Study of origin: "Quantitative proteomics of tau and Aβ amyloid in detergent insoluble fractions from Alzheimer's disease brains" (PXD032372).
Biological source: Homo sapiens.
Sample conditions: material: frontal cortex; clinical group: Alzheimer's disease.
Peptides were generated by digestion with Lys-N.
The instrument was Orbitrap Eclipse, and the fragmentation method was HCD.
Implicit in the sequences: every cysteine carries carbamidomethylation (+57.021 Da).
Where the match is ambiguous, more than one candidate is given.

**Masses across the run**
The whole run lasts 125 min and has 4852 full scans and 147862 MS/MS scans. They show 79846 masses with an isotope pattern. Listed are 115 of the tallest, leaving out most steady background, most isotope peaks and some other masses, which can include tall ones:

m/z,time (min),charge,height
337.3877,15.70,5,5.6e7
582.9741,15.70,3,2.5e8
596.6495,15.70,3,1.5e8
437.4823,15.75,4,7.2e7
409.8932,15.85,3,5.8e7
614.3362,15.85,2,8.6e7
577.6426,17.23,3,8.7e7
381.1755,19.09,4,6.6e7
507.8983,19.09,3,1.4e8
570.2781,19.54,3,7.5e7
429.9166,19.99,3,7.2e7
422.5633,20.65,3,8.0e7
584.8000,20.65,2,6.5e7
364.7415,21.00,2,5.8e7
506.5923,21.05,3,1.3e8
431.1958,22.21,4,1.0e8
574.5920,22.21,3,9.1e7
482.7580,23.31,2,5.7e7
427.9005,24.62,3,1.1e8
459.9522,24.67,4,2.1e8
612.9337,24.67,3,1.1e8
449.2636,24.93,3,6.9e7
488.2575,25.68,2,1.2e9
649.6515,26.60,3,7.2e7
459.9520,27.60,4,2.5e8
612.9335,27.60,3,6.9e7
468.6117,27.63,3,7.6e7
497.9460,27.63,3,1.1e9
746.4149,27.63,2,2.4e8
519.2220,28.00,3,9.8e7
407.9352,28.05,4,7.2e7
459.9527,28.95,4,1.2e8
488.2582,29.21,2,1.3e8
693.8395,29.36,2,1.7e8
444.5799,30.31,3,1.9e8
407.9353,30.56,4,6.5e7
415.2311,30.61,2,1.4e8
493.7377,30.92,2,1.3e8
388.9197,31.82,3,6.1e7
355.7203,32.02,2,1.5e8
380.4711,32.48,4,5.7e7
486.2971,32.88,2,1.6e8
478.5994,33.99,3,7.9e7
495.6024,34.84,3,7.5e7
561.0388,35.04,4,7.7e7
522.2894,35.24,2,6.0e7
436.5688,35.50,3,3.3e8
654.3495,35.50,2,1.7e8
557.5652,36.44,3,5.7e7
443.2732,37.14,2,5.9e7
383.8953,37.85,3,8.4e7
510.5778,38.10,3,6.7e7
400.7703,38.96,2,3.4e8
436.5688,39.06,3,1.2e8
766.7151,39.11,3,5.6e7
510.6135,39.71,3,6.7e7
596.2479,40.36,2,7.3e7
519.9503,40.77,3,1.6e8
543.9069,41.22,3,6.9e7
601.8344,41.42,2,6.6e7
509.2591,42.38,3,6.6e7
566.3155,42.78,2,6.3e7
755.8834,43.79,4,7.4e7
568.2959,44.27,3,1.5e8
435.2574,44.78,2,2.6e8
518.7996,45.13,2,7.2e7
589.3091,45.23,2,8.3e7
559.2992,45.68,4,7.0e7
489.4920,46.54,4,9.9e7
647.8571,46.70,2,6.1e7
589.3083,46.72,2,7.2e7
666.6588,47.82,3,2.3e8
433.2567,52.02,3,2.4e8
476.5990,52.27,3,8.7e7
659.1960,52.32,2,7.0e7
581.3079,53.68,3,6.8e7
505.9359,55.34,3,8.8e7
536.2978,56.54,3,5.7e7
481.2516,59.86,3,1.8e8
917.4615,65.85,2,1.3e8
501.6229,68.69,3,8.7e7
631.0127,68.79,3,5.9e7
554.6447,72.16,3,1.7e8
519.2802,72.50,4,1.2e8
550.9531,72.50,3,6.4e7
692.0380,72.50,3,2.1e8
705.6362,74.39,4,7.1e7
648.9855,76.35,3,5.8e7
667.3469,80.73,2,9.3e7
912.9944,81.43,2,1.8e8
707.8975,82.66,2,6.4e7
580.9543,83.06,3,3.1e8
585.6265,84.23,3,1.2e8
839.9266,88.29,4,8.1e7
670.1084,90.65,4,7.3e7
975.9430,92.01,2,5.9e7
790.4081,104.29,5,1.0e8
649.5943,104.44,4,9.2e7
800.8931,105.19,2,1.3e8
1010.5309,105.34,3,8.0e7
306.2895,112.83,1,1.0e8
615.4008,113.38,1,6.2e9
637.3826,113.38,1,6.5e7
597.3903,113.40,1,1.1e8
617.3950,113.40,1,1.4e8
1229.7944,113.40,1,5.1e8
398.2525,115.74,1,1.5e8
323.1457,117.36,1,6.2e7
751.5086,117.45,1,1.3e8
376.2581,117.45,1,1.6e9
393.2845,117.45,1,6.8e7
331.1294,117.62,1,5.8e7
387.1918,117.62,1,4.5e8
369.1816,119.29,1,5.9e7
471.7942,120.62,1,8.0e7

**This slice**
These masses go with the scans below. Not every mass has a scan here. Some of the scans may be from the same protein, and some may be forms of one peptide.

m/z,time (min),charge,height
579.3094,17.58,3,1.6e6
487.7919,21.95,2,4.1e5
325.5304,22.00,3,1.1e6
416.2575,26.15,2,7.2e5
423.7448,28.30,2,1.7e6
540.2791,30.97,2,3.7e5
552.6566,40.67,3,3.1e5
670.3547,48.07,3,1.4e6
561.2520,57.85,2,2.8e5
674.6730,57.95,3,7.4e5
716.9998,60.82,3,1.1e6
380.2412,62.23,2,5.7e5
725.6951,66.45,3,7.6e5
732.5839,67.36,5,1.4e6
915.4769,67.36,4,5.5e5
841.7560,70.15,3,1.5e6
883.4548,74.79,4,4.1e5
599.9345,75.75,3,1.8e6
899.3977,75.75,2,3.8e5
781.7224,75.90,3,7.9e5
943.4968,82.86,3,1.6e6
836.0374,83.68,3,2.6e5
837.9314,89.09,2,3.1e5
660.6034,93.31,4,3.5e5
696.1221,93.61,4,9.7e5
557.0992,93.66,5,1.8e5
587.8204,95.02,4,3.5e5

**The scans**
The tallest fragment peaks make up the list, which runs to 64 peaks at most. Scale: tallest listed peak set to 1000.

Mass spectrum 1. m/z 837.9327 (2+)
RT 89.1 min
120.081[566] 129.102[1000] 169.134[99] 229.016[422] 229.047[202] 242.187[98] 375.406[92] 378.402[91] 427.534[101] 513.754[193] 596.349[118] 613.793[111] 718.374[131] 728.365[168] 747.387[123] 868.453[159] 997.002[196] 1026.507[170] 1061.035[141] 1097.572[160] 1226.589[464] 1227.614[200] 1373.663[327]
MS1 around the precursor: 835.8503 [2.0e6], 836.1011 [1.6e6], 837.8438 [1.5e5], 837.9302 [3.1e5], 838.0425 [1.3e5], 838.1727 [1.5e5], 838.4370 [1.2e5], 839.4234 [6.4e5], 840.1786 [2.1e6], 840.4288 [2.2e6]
Identified fragments:
242.187  b2 +KL
1026.507  b9
513.754  b9++
1226.589  b11 +AE
613.793  b11++
1373.663  b12 +F
120.081  immonium F
Sequence: KLQLDSPEDAEFIVA
Certainty: very likely, 90%
Source protein: 26S proteasome non-ATPase regulatory subunit 3 (PSMD3, O43242)

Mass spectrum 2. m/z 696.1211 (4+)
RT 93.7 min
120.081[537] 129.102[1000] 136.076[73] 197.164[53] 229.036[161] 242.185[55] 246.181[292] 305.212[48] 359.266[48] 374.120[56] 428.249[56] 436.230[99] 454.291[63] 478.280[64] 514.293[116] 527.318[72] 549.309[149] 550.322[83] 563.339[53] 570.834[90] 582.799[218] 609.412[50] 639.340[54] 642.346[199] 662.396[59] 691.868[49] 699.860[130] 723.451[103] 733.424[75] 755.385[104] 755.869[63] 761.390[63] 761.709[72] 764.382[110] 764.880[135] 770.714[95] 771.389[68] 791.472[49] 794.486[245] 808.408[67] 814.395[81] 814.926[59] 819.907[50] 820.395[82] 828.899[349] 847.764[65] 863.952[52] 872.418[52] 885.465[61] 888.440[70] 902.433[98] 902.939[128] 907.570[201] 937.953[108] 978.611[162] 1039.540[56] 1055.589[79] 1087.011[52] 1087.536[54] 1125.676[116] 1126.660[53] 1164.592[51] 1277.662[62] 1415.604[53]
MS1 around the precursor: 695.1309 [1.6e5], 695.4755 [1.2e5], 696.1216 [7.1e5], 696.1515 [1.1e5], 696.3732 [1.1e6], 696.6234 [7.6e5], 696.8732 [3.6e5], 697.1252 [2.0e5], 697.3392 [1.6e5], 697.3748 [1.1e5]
Identified fragments:
246.181  y2 +KV
359.266  y3 +I
609.412  y5 +HL
305.212  y5++
723.451  y6 +N
794.486  y7 +A
907.570  y8 +L
454.291  y8++
978.611  y9 +A
1125.676  y10 +F
563.339  y10++
863.952  y15++
242.185  b2 +KL
428.249  b4 +AD
527.318  b5 +V
642.346  b6 +D
885.465  b8 +KD
699.860  b13++
764.382  b14++ +E
828.899  b15++ +E
902.433  b16++ +F
937.953  b17++ +A
770.714  b21+++
808.408  b22+++ +L
755.385  b14-H2O++
755.869  b14-NH3++
819.907  b15-H2O++
820.395  b15-NH3++
691.868  precursor-NH3++++
374.120  int DEE
436.230  int LANH
478.280  int NHLI
120.081  immonium F
764.880  b14++ M+1
902.939  b16++ M+1
Sequence: KLADVDKDGLLDDEEFALANHLIKV
Certainty: near certain, 99%
Source protein: EH domain-containing protein 1 (EHD1, Q9H4M9)

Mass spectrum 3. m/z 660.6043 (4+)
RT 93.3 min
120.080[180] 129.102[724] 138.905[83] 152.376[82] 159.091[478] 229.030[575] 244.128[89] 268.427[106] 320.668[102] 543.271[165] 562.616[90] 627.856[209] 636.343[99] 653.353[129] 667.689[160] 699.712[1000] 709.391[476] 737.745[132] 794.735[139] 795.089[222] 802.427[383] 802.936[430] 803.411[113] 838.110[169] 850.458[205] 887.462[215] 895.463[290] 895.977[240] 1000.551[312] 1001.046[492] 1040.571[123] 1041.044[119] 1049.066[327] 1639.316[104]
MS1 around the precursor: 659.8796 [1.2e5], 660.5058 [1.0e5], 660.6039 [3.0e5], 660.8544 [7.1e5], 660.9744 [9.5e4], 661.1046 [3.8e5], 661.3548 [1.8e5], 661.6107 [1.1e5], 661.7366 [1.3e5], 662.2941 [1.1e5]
Identified fragments:
627.856  y10++
709.391  y11++ +Y
802.427  y12++ +W
895.463  y13++ +W
1000.551  y15++ +PL
1049.066  y16++ +P
699.712  y16+++
543.271  b5
320.668  b6++ +P
850.458  b8 +PL
159.091  immonium W
802.936  y12++ M+1
1001.046  y15++ M+1
Sequence: KEGDLPPLWWYIVTRPRERPM
Certainty: very likely, 90%
Source protein: NADH dehydrogenase [ubiquinone] 1 beta subcomplex subunit 9 (NDUFB9, Q9Y6M9)

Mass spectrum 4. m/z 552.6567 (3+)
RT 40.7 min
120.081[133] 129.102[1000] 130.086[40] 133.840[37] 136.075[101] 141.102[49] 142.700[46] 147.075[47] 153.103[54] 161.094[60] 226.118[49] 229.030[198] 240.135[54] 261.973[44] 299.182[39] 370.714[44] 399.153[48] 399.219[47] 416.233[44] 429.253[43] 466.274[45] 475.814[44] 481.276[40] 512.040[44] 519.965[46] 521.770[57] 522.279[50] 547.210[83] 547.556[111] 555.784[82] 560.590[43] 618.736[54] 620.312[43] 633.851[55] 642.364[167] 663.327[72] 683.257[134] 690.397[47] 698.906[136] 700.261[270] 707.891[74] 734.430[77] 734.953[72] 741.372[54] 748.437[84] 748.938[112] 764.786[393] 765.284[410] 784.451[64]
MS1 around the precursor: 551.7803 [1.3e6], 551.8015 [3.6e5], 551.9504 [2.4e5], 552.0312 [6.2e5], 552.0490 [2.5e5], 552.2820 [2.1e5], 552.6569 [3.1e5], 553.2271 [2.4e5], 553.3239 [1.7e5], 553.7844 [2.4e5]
Identified fragments:
161.094  y2 +AA
707.891  y13++
642.364  b11++
698.906  b12++ +L
748.437  b13++ +V
633.851  b11-NH3++
690.397  b12-NH3++
748.938  b13++ M+1
Sequence: KISTQNRRALDLVAA
Certainty: very likely, 90%
Source protein: 26S proteasome non-ATPase regulatory subunit 3 (PSMD3, O43242)

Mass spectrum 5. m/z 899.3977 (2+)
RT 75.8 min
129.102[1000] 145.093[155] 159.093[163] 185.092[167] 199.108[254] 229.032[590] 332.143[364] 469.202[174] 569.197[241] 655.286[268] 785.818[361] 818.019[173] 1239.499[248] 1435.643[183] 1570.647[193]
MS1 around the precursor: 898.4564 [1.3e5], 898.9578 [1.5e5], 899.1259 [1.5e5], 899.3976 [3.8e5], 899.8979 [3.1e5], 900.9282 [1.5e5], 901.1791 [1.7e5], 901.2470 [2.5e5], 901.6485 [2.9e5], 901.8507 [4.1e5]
Identified fragments:
332.143  y3 +PSE
469.202  y4 +H
655.286  y5 +W
1570.647  y12
785.818  y12++
159.093  immonium W
Sequence: KVPEWCLDDWHPSE
Certainty: very likely, 90%
Source protein: NADH dehydrogenase [ubiquinone] 1 beta subcomplex subunit 9 (NDUFB9, Q9Y6M9)

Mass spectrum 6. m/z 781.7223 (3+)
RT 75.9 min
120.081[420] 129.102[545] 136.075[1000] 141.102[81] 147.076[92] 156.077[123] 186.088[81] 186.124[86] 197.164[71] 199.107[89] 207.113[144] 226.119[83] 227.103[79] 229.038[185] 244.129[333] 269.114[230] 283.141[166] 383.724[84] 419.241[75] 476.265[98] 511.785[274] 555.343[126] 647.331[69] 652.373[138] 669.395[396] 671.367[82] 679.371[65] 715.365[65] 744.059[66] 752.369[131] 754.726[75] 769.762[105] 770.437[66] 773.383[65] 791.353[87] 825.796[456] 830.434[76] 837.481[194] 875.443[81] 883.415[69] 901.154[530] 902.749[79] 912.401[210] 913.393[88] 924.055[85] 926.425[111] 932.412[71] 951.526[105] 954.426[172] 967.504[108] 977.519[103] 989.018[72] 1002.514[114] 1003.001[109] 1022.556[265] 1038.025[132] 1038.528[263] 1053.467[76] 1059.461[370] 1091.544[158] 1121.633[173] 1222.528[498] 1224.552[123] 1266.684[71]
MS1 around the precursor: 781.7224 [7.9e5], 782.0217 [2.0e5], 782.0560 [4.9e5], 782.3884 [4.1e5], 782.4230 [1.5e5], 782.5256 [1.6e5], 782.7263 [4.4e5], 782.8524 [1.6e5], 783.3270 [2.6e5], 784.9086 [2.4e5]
Identified fragments:
269.114  y2 +YS
752.369  y7
912.401  y8 +C
1059.461  y9 +F
1222.528  y10 +Y
555.343  b5
669.395  b6 +N
383.724  b7++ +P
837.481  b8 +A
419.241  b8++
951.526  b9 +N
476.265  b9++
1022.556  b10 +A
511.785  b10++
1121.633  b11 +V
1002.514  b18++
1038.025  b19++ +A
652.373  b6-NH3
1266.684  b12-H2O
186.088  int AN
283.141  int NPA
120.081  immonium F
136.075  immonium Y
1038.528  b19++ M+1
Sequence: KAIELNPANAVYFCNRAAAYS
Certainty: near certain, 99%
Source protein: Small glutamine-rich tetratricopeptide repeat-containing protein alpha (SGTA, O43765)

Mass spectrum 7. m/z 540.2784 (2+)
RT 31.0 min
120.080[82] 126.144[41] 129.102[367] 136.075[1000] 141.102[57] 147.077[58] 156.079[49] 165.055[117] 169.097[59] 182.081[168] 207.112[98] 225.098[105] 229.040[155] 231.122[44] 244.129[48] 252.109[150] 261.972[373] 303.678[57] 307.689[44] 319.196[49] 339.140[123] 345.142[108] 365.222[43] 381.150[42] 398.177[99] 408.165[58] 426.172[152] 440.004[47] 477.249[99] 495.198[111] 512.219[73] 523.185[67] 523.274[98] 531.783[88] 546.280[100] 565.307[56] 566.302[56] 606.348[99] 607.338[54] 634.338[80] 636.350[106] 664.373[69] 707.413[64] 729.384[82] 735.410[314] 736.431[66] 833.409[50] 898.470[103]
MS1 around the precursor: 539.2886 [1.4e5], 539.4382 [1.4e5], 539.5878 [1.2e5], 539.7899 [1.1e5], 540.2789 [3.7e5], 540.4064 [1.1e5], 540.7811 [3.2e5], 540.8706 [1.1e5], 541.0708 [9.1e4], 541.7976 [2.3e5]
Identified fragments:
182.081  y1 +Y
345.142  y2 +Y
565.307  b5
664.373  b6 +V
735.410  b7 +A
898.470  b8 +Y
477.249  b4-NH3
707.413  a7
136.075  immonium Y
Sequence: KHVEAVAYY
Certainty: near certain, 99%
Source protein: Small glutamine-rich tetratricopeptide repeat-containing protein alpha (SGTA, O43765)

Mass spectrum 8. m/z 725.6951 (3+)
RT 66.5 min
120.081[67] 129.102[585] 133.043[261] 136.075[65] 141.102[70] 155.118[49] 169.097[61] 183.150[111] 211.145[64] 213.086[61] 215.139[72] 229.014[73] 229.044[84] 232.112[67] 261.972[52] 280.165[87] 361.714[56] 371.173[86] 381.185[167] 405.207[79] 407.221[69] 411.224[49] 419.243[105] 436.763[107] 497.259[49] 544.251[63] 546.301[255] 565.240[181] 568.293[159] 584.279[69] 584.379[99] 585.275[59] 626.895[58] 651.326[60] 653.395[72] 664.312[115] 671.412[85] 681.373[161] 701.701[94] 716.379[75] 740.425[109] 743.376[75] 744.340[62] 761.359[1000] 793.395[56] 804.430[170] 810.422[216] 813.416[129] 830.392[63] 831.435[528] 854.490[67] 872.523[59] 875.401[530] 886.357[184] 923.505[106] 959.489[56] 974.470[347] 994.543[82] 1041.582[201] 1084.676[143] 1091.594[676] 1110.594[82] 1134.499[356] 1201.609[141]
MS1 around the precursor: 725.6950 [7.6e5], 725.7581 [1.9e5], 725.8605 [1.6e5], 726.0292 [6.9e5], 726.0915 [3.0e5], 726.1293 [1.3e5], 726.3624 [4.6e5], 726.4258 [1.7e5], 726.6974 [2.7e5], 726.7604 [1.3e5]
Identified fragments:
405.207  y3 +RET
565.240  y4 +C
664.312  y5 +V
761.359  y6 +P
381.185  y6++
875.401  y7 +N
974.470  y8 +V
1134.499  y9 +C
584.379  b5
671.412  b6 +S
831.435  b7 +C
1041.582  b9 +PL
1201.609  b10 +C
744.340  y6-NH3
120.081  b2-H2O++
653.395  b6-H2O
813.416  b7-H2O
407.221  b7-H2O++
183.150  int PL-CO
211.145  int PL
215.139  int LT
371.173  int CPL
133.043  immonium C(cam)
Sequence: KQLTLSCPLCVNPVCRET
Certainty: near certain, 99%
Source protein: Ferrochelatase, mitochondrial (FECH, P22830)
Likely also present: KKISSIQSIVPALEIANAHR, charge 3, m/z 725.76; its peaks: y4 497.259, y5 568.293, y7 810.422, b8 872.523, y8 923.505, y9 994.543, b10 1084.676, y10 1091.594

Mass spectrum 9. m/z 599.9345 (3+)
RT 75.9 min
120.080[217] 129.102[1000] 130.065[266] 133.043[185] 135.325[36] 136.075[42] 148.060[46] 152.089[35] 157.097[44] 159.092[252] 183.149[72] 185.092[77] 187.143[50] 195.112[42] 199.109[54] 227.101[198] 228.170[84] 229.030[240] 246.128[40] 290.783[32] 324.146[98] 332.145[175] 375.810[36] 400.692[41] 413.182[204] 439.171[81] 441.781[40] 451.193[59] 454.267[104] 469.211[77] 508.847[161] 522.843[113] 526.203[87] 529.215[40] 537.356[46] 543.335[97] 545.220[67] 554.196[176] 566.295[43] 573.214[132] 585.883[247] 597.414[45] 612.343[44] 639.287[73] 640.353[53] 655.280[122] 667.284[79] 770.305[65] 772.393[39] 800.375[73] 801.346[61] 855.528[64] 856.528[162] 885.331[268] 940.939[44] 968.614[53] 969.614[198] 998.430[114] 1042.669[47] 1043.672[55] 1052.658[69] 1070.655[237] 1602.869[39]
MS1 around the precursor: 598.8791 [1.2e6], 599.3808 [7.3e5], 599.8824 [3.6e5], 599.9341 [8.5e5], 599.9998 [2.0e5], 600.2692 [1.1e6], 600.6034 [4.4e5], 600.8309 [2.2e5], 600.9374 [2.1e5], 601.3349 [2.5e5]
Same neutral mass as scan 5, at another charge and at about the same time. The peaks in common include that scan's y3, y4 and y5.
Identified fragments:
148.060  y1 +E
332.145  y3 +PS
469.211  y4 +H
655.280  y5 +W
770.305  y6 +D
885.331  y7 +D
998.430  y8 +L
228.170  b2 +KV
454.267  b4 +PE
640.353  b5 +W
800.375  b6 +C
400.692  b6++
451.193  y4-H2O
413.182  int PEW
439.171  int DWH
554.196  int DDWH
573.214  int PEWC
133.043  immonium C(cam)
159.092  immonium W
Sequence: KVPEWCLDDWHPSE
Certainty: near certain, 99%
Source protein: NADH dehydrogenase [ubiquinone] 1 beta subcomplex subunit 9 (NDUFB9, Q9Y6M9)

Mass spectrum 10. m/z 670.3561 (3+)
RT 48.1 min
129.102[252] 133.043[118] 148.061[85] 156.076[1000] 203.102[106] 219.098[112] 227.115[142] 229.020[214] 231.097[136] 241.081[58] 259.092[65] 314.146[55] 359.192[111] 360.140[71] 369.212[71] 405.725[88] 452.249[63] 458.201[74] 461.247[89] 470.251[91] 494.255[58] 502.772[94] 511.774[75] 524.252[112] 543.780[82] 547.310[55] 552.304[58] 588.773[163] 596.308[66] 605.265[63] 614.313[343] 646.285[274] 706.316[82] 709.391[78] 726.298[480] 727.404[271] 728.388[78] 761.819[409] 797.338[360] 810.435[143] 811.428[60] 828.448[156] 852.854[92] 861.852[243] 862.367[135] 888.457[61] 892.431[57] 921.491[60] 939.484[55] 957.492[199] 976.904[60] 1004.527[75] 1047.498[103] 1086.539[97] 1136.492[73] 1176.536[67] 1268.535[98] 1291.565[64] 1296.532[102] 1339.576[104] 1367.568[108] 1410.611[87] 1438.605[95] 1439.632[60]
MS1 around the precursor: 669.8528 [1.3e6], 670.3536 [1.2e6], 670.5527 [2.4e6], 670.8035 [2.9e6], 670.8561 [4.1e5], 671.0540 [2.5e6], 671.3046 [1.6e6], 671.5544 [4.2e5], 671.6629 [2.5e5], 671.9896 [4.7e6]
Identified fragments:
888.457  y8
921.491  b7
461.247  b7++
957.492  y9-H2O
452.249  b7-H2O++
552.304  b9-H2O++
Sequence: KIEREHQISPGDFPSLR
Certainty: toss-up, 60%
Other contenders: none of these - toss-up, 40%
Source protein: EH domain-containing protein 1 (EHD1, Q9H4M9), if the peptide is right
Likely also present: KETPTGLTEEAACDEGQRTFGSSAH, charge 4, m/z 670.55; its peaks: y1 156.076, y2 227.115, y3 314.146, b3 359.192, y5 458.201, y6 605.265, b6 614.313, y7 706.316, b8 828.448, y10 1047.498, y11 1176.536, y12 1291.565

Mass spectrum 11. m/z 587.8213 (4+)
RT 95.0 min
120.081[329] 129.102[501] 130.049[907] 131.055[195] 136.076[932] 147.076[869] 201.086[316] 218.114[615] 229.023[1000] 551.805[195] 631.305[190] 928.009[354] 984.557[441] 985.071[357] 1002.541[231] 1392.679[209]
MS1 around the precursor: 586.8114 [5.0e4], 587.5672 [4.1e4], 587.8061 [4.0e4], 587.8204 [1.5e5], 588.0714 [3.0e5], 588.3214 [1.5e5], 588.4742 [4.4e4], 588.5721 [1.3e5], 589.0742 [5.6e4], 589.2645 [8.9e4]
Identified fragments:
147.076  y1 +Q
218.114  y2 +A
129.102  b2++ +KK
928.009  b16++
984.557  b17++ +L
130.049  y1-NH3
201.086  y2-NH3
120.081  immonium F
136.076  immonium Y
Sequence: KKEPELFQTVAEGLRQLYAQ
Certainty: very likely, 90%
Source protein: EH domain-containing protein 1 (EHD1, Q9H4M9)

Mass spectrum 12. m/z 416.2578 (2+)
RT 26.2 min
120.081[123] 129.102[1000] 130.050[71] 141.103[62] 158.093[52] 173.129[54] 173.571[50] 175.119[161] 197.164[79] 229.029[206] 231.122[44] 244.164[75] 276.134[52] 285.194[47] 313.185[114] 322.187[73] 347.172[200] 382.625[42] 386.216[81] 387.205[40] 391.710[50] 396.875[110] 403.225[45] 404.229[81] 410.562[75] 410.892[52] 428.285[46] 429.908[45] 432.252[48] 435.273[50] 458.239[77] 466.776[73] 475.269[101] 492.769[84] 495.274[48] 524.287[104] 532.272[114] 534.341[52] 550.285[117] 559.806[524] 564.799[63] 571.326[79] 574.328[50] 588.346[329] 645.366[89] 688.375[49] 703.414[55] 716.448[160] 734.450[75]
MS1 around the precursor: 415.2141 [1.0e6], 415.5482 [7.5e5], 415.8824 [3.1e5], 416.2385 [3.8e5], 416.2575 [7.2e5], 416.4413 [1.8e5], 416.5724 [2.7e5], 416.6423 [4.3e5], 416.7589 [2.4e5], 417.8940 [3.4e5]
Identified fragments:
244.164  y2 +KP
428.285  y4 +AL
703.414  y6 +FQ
404.229  b3 +KFQ
475.269  b4 +A
588.346  b5 +L
716.448  b6 +K
386.216  b3-H2O
387.205  b3-NH3
458.239  b4-NH3
571.326  b5-NH3
313.185  int QAL
347.172  int FQA
120.081  immonium F
Sequence: KFQALKP
Certainty: very likely, 85%
Other contenders: none of these - long shot, 15%
Source protein: EH domain-containing protein 1 (EHD1, Q9H4M9)

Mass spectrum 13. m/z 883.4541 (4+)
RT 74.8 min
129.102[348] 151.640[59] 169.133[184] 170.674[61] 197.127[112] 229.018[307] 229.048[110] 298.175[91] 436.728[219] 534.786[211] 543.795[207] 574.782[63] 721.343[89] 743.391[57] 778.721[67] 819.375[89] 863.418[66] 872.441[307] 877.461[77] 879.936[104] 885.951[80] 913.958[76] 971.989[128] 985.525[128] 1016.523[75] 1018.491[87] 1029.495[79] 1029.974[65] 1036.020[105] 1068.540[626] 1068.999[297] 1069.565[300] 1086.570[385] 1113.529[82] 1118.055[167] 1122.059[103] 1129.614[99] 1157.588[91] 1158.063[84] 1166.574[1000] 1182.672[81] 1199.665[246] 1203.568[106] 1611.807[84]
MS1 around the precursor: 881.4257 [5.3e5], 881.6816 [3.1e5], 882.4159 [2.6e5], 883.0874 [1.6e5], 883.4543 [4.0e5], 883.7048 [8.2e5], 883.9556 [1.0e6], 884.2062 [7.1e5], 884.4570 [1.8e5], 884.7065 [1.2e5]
Identified fragments:
721.343  y7
863.418  y9 +AA
1203.568  y13
879.936  y18++
1118.055  y22++
1166.574  y23++ +P
743.391  b7
872.441  b8 +E
436.728  b8++
985.525  b9 +I
1086.570  b10 +T
543.795  b10++
1199.665  b11 +I
1157.588  y23-H2O++
1158.063  y23-NH3++
1069.565  b10-NH3
534.786  b10-H2O++
169.133  int PV-CO
197.127  int PV
298.175  int PVT
Sequence: KLATQSNEITIPVTFESRAQLGGPEAAKSDETAA
Certainty: very likely, 90%
Source protein: Heat shock protein beta-1 (HSPB1, P04792)

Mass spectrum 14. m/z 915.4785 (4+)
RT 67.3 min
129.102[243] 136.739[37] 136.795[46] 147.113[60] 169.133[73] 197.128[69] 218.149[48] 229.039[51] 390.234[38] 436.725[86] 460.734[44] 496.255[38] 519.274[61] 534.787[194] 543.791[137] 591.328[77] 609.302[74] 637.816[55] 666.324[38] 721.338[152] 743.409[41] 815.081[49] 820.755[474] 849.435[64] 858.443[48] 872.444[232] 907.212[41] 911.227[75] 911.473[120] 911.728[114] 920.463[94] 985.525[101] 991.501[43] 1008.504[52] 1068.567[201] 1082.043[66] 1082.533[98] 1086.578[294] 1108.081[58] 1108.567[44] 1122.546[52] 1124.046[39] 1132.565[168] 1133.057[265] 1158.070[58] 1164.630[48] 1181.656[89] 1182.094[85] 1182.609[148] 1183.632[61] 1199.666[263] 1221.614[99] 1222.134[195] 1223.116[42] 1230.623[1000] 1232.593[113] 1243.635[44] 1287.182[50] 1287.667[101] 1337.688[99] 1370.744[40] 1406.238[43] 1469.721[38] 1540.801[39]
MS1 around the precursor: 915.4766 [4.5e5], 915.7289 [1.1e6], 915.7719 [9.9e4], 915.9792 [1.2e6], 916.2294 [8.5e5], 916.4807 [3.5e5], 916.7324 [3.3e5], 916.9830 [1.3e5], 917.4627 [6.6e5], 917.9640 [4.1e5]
Relative to scan 13, the neutral mass is about 128.10 Da heavier. The peaks in common include that scan's b8, b8++, b9, b10, b10++ and b11. Shifted by that mass, divided by the ion's charge: that scan's y7 to 849.435 (y8 here), y9 to 991.501 (y10 here), y22++ to 1182.094 (y23++ here), y23++ to 1230.623 (y24++ here).
Identified fragments:
147.113  y1 +K
218.149  y2 +A
390.234  y4 +TA
519.274  y5 +E
721.338  y7 +SD
849.435  y8 +K
920.463  y9 +A
460.734  y9++
991.501  y10 +A
496.255  y10++
609.302  y12++ +PE
637.816  y13++ +G
666.324  y14++ +G
1008.504  y20++
1082.043  y21++ +F
1132.565  y22++ +T
1182.094  y23++ +V
1230.623  y24++ +P
820.755  y24+++
1287.182  y25++ +I
858.443  y25+++
1337.688  y26++ +T
1082.533  y31+++
743.409  b7
872.444  b8 +E
436.725  b8++
985.525  b9 +I
1086.578  b10 +T
543.791  b10++
1199.666  b11 +I
1108.081  b20++
1164.630  b21++ +L
129.102  y1-H2O
1124.046  y22-NH3++
1221.614  y24-H2O++
1068.567  b10-H2O
534.787  b10-H2O++
1181.656  b11-H2O
591.328  b11-H2O++
911.227  precursor-NH3++++
169.133  int PV-CO
197.128  int PV
911.473  precursor-NH3++++ M+1
911.728  precursor-NH3++++ M+2
1133.057  y22++ M+1
Sequence: KLATQSNEITIPVTFESRAQLGGPEAAKSDETAAK
Certainty: near certain, 99%
Source protein: Heat shock protein beta-1 (HSPB1, P04792)

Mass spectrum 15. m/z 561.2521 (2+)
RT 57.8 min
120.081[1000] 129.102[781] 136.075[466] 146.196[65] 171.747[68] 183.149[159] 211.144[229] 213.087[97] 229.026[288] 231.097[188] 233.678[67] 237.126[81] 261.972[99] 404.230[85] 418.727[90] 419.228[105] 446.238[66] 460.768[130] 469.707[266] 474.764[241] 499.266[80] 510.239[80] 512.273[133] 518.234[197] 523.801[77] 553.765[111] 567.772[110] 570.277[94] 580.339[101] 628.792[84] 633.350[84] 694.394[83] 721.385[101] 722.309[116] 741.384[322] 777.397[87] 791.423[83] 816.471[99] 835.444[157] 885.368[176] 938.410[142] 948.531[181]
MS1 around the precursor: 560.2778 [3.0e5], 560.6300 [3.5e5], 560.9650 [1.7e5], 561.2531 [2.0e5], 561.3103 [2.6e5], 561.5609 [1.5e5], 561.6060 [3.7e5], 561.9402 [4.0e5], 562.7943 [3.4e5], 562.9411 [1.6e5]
Identified fragments:
237.126  y2 +FA
510.239  b4
722.309  b6 +PD
885.368  b7 +Y
446.238  b4-CH4SO
120.081  immonium F
136.075  immonium Y
Sequence: KAM[Oxidation]YPDYFA
Certainty: very likely, 90%
Source protein: NADH dehydrogenase [ubiquinone] 1 beta subcomplex subunit 9 (NDUFB9, Q9Y6M9)

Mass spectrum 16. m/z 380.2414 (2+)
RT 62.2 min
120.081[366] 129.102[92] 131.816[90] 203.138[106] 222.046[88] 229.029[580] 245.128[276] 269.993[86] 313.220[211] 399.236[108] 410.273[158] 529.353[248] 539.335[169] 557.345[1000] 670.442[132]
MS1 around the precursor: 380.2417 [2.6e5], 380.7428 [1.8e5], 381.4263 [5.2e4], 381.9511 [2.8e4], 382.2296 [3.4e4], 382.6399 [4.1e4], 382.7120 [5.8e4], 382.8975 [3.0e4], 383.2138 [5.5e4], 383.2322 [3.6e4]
Identified fragments:
203.138  y2 +IA
313.220  b3 +KLA
410.273  b4 +P
557.345  b5 +F
670.442  b6 +I
539.335  b5-H2O
245.128  int PF
120.081  immonium F
Sequence: KLAPFIA
Certainty: likely, 75%
Other contenders: none of these - long shot, 25%
Source protein: Ferrochelatase, mitochondrial (FECH, P22830), if the peptide is right

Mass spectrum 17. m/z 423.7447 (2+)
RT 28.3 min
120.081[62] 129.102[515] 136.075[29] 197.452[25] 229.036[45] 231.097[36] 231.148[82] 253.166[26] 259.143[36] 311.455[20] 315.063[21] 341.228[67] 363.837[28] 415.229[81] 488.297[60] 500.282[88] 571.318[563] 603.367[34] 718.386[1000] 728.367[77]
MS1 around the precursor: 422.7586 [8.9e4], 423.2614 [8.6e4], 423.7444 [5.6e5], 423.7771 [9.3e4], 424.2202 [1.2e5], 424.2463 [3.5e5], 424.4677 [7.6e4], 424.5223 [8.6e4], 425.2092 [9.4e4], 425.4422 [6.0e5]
Identified fragments:
231.097  y2 +PD
500.282  y4 +IR
571.318  y5 +A
718.386  y6 +F
259.143  b2-NH3
415.229  precursor-NH3++
341.228  int AIR
488.297  int FAIR
120.081  immonium F
Sequence: KFAIRPD
Certainty: near certain, 99%
Source protein: NADH-cytochrome b5 reductase 3 (CYB5R3, P00387)

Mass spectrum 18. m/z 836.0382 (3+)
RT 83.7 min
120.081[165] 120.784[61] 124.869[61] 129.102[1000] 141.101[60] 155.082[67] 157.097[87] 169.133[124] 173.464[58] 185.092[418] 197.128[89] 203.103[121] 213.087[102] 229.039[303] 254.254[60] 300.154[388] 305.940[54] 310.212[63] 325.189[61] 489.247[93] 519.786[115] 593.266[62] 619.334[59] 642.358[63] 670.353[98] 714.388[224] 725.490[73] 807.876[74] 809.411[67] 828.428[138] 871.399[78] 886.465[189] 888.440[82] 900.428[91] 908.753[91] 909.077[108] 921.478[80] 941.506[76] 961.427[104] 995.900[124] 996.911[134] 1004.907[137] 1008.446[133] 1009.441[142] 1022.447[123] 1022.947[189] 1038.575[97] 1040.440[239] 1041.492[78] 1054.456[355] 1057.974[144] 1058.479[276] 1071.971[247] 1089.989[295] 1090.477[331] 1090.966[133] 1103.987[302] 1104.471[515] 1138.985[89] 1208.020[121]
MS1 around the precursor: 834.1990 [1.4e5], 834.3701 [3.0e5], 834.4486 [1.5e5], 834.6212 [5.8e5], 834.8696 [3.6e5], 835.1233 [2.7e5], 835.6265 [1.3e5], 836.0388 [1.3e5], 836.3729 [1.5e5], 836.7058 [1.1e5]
Identified fragments: no ion series assigned
Sequence: none found

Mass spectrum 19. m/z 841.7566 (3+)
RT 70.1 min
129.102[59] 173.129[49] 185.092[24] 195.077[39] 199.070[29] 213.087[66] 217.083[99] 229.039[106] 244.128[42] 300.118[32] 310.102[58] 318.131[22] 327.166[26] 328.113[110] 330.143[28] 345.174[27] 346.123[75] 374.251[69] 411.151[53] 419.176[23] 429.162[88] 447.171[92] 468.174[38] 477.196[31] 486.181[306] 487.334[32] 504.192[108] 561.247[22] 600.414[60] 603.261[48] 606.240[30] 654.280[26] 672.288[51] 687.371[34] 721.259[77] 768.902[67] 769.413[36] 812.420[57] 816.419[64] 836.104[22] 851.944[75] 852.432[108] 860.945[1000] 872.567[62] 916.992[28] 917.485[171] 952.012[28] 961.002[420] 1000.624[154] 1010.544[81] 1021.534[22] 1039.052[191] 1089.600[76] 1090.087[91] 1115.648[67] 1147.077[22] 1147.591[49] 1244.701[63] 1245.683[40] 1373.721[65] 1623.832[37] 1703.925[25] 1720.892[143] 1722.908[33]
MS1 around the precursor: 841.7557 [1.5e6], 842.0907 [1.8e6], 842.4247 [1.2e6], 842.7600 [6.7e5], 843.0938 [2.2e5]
Identified fragments:
374.251  y3 +RKA
487.334  y4 +I
600.414  y5 +L
872.567  y8 +GSK
1000.624  y9 +Q
1115.648  y10 +D
1244.701  y11 +E
1373.721  y12 +E
687.371  y12++
768.902  y13++ +Y
1623.832  y14 +S
812.420  y14++
1720.892  y15 +P
860.945  y15++
917.485  y16++ +L
961.002  y17++ +S
1010.544  y18++ +V
1039.052  y19++ +G
1147.077  y21++ +DT
346.123  b3 +[Acetyl]-STD
447.171  b4 +T
504.192  b5 +G
603.261  b6 +V
851.944  y15-H2O++
852.432  y15-NH3++
213.087  b2-H2O
328.113  b3-H2O
429.162  b4-H2O
486.181  b5-H2O
672.288  b7-H2O
318.131  a3
419.176  a4
185.092  int PS
199.070  int TD-H2O
217.083  int TD
244.128  int GVS
345.174  int TGVS
477.196  int PSYE
606.240  int PSYEE
Sequence: [Acetyl]-STDTGVSLPSYEEDQGSKLIRKA
Certainty: near certain, 99%
Source protein: HIG1 domain family member 1A, mitochondrial (HIGD1A, Q9Y241)

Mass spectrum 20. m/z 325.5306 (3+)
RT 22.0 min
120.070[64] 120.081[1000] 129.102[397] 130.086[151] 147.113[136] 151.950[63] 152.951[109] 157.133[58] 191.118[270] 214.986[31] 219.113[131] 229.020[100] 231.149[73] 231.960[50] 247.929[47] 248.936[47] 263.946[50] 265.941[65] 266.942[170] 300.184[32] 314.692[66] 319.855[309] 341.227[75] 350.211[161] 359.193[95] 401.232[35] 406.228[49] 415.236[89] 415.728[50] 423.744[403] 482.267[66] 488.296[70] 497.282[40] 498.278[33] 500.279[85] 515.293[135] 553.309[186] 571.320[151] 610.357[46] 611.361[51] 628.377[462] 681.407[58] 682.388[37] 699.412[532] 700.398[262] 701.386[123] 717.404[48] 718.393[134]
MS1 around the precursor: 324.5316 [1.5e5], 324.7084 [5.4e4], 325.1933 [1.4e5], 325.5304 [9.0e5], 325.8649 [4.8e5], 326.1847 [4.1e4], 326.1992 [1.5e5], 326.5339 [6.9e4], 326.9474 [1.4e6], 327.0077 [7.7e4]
Relative to scan 17, this peptide measures about 128.10 Da heavier. Moved by the same mass: scan 17's y2 to 359.193 (y3 here), y4 to 628.377 (y5 here), y5 to 699.412 (y6 here).
Identified fragments:
147.113  y1 +K
359.193  y3 +PD
515.293  y4 +R
628.377  y5 +I
314.692  y5++
699.412  y6 +A
350.211  y6++
423.744  y7++ +F
129.102  y1-H2O
130.086  y1-NH3
497.282  y4-H2O
681.407  y6-H2O
682.388  y6-NH3
415.236  y7-NH3++
300.184  b5-NH3++
406.228  b7-NH3++
319.855  precursor-NH3+++
191.118  int FA-CO
219.113  int FA
341.227  int AIR
488.296  int FAIR
120.081  immonium F
Sequence: KFAIRPDK
Certainty: near certain, 99%
Source protein: NADH-cytochrome b5 reductase 3 (CYB5R3, P00387)

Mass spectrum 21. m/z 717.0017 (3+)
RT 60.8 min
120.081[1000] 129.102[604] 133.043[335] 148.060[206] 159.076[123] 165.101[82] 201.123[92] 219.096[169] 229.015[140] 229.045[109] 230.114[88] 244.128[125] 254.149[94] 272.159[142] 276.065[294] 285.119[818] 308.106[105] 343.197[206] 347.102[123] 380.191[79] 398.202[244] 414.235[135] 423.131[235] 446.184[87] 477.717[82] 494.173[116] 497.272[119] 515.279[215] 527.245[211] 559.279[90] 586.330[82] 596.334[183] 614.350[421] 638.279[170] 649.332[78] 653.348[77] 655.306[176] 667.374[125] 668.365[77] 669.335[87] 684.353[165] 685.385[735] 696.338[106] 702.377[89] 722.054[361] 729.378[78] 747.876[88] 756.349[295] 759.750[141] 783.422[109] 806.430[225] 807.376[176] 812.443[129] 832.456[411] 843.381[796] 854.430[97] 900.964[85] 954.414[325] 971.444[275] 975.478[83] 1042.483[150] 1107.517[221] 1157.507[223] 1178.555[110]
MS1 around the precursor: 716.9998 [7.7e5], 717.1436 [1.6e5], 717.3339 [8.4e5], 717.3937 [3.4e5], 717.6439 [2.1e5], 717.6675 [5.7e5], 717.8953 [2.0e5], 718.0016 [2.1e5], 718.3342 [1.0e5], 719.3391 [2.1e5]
Identified fragments:
148.060  y1 +E
285.119  y2 +H
398.202  y3 +I
527.245  y4 +E
655.306  y5 +Q
756.349  y6 +T
843.381  y7 +S
971.444  y8 +Q
1042.483  y9 +A
1157.507  y10 +D
244.128  b2 +KD
343.197  b3 +V
414.235  b4 +A
515.279  b5 +T
614.350  b6 +V
685.385  b7 +A
832.456  b8 +F
1107.517  b10 +CD
1178.555  b11 +A
380.191  y3-H2O
638.279  y5-NH3
954.414  y8-NH3
477.717  y8-NH3++
497.272  b5-H2O
596.334  b6-H2O
667.374  b7-H2O
668.365  b7-NH3
201.123  int TV
230.114  int TQ
254.149  int VAT-H2O
272.159  int VAT
276.065  int CD
308.106  int FC
347.102  int CDA
423.131  int FCD
446.184  int STQE
494.173  int AFCD
120.081  immonium F
133.043  immonium C(cam)
Sequence: KDVATVAFCDAQSTQEIHE
Certainty: near certain, 99%
Source protein: C-terminal-binding protein 1 (CTBP1, Q13363)

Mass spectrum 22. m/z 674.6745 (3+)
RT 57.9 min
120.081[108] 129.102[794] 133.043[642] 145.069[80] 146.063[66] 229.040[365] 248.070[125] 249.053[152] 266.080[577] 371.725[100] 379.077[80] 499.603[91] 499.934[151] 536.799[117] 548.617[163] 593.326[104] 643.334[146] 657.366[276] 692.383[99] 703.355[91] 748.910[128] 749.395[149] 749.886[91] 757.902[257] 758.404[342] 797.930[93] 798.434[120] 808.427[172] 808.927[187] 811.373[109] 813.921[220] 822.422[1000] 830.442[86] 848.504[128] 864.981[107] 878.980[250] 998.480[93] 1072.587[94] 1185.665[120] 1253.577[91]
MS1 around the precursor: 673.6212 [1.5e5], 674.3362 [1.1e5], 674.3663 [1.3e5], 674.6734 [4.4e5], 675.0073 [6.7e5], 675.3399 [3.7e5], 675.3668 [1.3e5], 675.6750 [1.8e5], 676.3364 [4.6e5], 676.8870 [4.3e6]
Identified fragments:
266.080  y2 +CS
848.504  b8
1072.587  b10 +SH
536.799  b10++
1185.665  b11 +I
657.366  b12++ +Q
757.902  b14++ +SN
822.422  b15++ +E
878.980  b16++ +L
248.070  y2-H2O
811.373  y14-NH3++
692.383  b13-NH3++
748.910  b14-H2O++
749.395  b14-NH3++
813.921  b15-NH3++
133.043  immonium C(cam)
758.404  b14++ M+1
Sequence: KALADLVHSHIQSNELCS
Certainty: very likely, 90%
Source protein: Ferrochelatase, mitochondrial (FECH, P22830)

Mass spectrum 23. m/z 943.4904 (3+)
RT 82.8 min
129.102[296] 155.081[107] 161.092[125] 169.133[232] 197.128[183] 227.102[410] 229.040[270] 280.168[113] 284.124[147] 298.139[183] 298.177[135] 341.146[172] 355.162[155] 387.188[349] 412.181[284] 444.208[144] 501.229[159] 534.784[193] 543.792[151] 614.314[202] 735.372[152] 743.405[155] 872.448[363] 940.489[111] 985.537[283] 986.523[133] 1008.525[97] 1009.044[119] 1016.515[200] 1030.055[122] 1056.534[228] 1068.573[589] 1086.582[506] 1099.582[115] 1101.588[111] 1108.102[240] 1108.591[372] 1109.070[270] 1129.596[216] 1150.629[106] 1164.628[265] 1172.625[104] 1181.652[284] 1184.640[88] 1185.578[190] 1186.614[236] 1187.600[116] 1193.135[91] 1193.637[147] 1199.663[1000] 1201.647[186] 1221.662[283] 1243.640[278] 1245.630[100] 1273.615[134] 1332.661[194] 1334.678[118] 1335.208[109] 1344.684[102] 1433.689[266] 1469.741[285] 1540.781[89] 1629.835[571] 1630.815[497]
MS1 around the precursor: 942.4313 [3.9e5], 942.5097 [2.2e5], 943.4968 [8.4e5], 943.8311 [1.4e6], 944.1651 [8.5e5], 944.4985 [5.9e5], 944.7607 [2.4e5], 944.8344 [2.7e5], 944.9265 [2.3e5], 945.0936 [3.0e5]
Compared with scan 13, the neutral mass is about 702.34 Da lighter. Recurring here: that scan's b7, b8, b9, b10, b10++ and b11. Shifted by that mass: scan 13's y13 to 501.229 (y6 here).
Identified fragments:
161.092  y2 +AA
387.188  y4 +PE
444.208  y5 +G
501.229  y6 +G
614.314  y7 +L
1056.534  y11
1185.578  y12 +E
1332.661  y13 +F
1433.689  y14 +T
1629.835  y16 +PV
743.405  b7
872.448  b8 +E
985.537  b9 +I
1086.582  b10 +T
543.792  b10++
1199.663  b11 +I
1008.525  b18++
1108.102  b20++ +AQ
1164.628  b21++ +L
1193.135  b22++ +G
1221.662  b23++ +G
1334.678  b25++ +PE
1068.573  b10-H2O
534.784  b10-H2O++
1181.652  b11-H2O
1099.582  b20-NH3++
1184.640  b22-NH3++
155.081  int GP
169.133  int PV-CO
197.128  int PV
227.102  int PE
280.168  int PVT-H2O
284.124  int GPE
298.139  int PEA
298.177  int PVT
341.146  int GGPE
355.162  int GPEA
1193.637  b22++ M+1
Sequence: KLATQSNEITIPVTFESRAQLGGPEAA
Certainty: very likely, 90%
Source protein: Heat shock protein beta-1 (HSPB1, P04792)

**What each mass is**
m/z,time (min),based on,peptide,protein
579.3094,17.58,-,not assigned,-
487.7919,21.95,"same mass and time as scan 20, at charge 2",KFAIRPDK,CYB5R3
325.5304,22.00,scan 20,KFAIRPDK,CYB5R3
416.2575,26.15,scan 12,KFQALKP,EHD1
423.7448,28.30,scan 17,KFAIRPD,CYB5R3
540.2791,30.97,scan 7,KHVEAVAYY,SGTA
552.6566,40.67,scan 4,KISTQNRRALDLVAA,PSMD3
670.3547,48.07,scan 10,KIEREHQISPGDFPSLR (uncertain),"EHD1, if the peptide is right"
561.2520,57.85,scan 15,KAM[Oxidation]YPDYFA,NDUFB9
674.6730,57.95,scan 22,KALADLVHSHIQSNELCS,FECH
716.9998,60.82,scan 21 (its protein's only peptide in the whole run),KDVATVAFCDAQSTQEIHE,CTBP1 (rests on one peptide)
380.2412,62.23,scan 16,KLAPFIA (uncertain),"FECH, if the peptide is right"
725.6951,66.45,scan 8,KQLTLSCPLCVNPVCRET,FECH
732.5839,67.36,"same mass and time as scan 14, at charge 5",KLATQSNEITIPVTFESRAQLGGPEAAKSDETAAK,HSPB1
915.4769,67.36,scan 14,KLATQSNEITIPVTFESRAQLGGPEAAKSDETAAK,HSPB1
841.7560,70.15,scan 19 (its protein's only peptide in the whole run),[Acetyl]-STDTGVSLPSYEEDQGSKLIRKA,HIGD1A (rests on one peptide)
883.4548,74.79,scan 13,KLATQSNEITIPVTFESRAQLGGPEAAKSDETAA,HSPB1
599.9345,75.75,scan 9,KVPEWCLDDWHPSE,NDUFB9
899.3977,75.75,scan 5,KVPEWCLDDWHPSE,NDUFB9
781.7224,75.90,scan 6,KAIELNPANAVYFCNRAAAYS,SGTA
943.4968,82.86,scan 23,KLATQSNEITIPVTFESRAQLGGPEAA,HSPB1
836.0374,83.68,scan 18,not assigned,-
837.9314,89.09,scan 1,KLQLDSPEDAEFIVA,PSMD3
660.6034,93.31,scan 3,KEGDLPPLWWYIVTRPRERPM,NDUFB9
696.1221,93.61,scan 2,KLADVDKDGLLDDEEFALANHLIKV,EHD1
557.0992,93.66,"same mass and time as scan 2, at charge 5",KLADVDKDGLLDDEEFALANHLIKV,EHD1
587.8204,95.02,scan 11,KKEPELFQTVAEGLRQLYAQ,EHD1

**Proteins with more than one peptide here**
- Scans 1 and 4: 2 peptides of 26S proteasome non-ATPase regulatory subunit 3 (PSMD3, O43242). These scans cover residues 194-208 and 425-439 of its 534 residues.
- Scans 2, 11 and 12: 3 peptides of EH domain-containing protein 1 (EHD1, Q9H4M9). These scans cover residues 12-31, 370-376 and 486-510 of its 534 residues. Scan 10 may belong here too.
- Scans 3, 5, 9 and 15: 3 peptides of NADH dehydrogenase [ubiquinone] 1 beta subcomplex subunit 9 (NDUFB9, Q9Y6M9). These scans cover residues 98-120 and 159-179 of its 179 residues.
- Scans 6 and 7: 2 peptides of Small glutamine-rich tetratricopeptide repeat-containing protein alpha (SGTA, O43765). These scans cover residues 116-136 and 174-182 of its 313 residues.
- Scans 8 and 22: 2 peptides of Ferrochelatase, mitochondrial (FECH, P22830). These scans cover residues 379-414 of its 423 residues. Scan 16 may belong here too.
- Scans 13, 14 and 23: 3 peptides of Heat shock protein beta-1 (HSPB1, P04792). These scans cover residues 171-205 of its 205 residues.
- Scans 17 and 20: 2 peptides of NADH-cytochrome b5 reductase 3 (CYB5R3, P00387). These scans cover residues 156-163 of its 301 residues.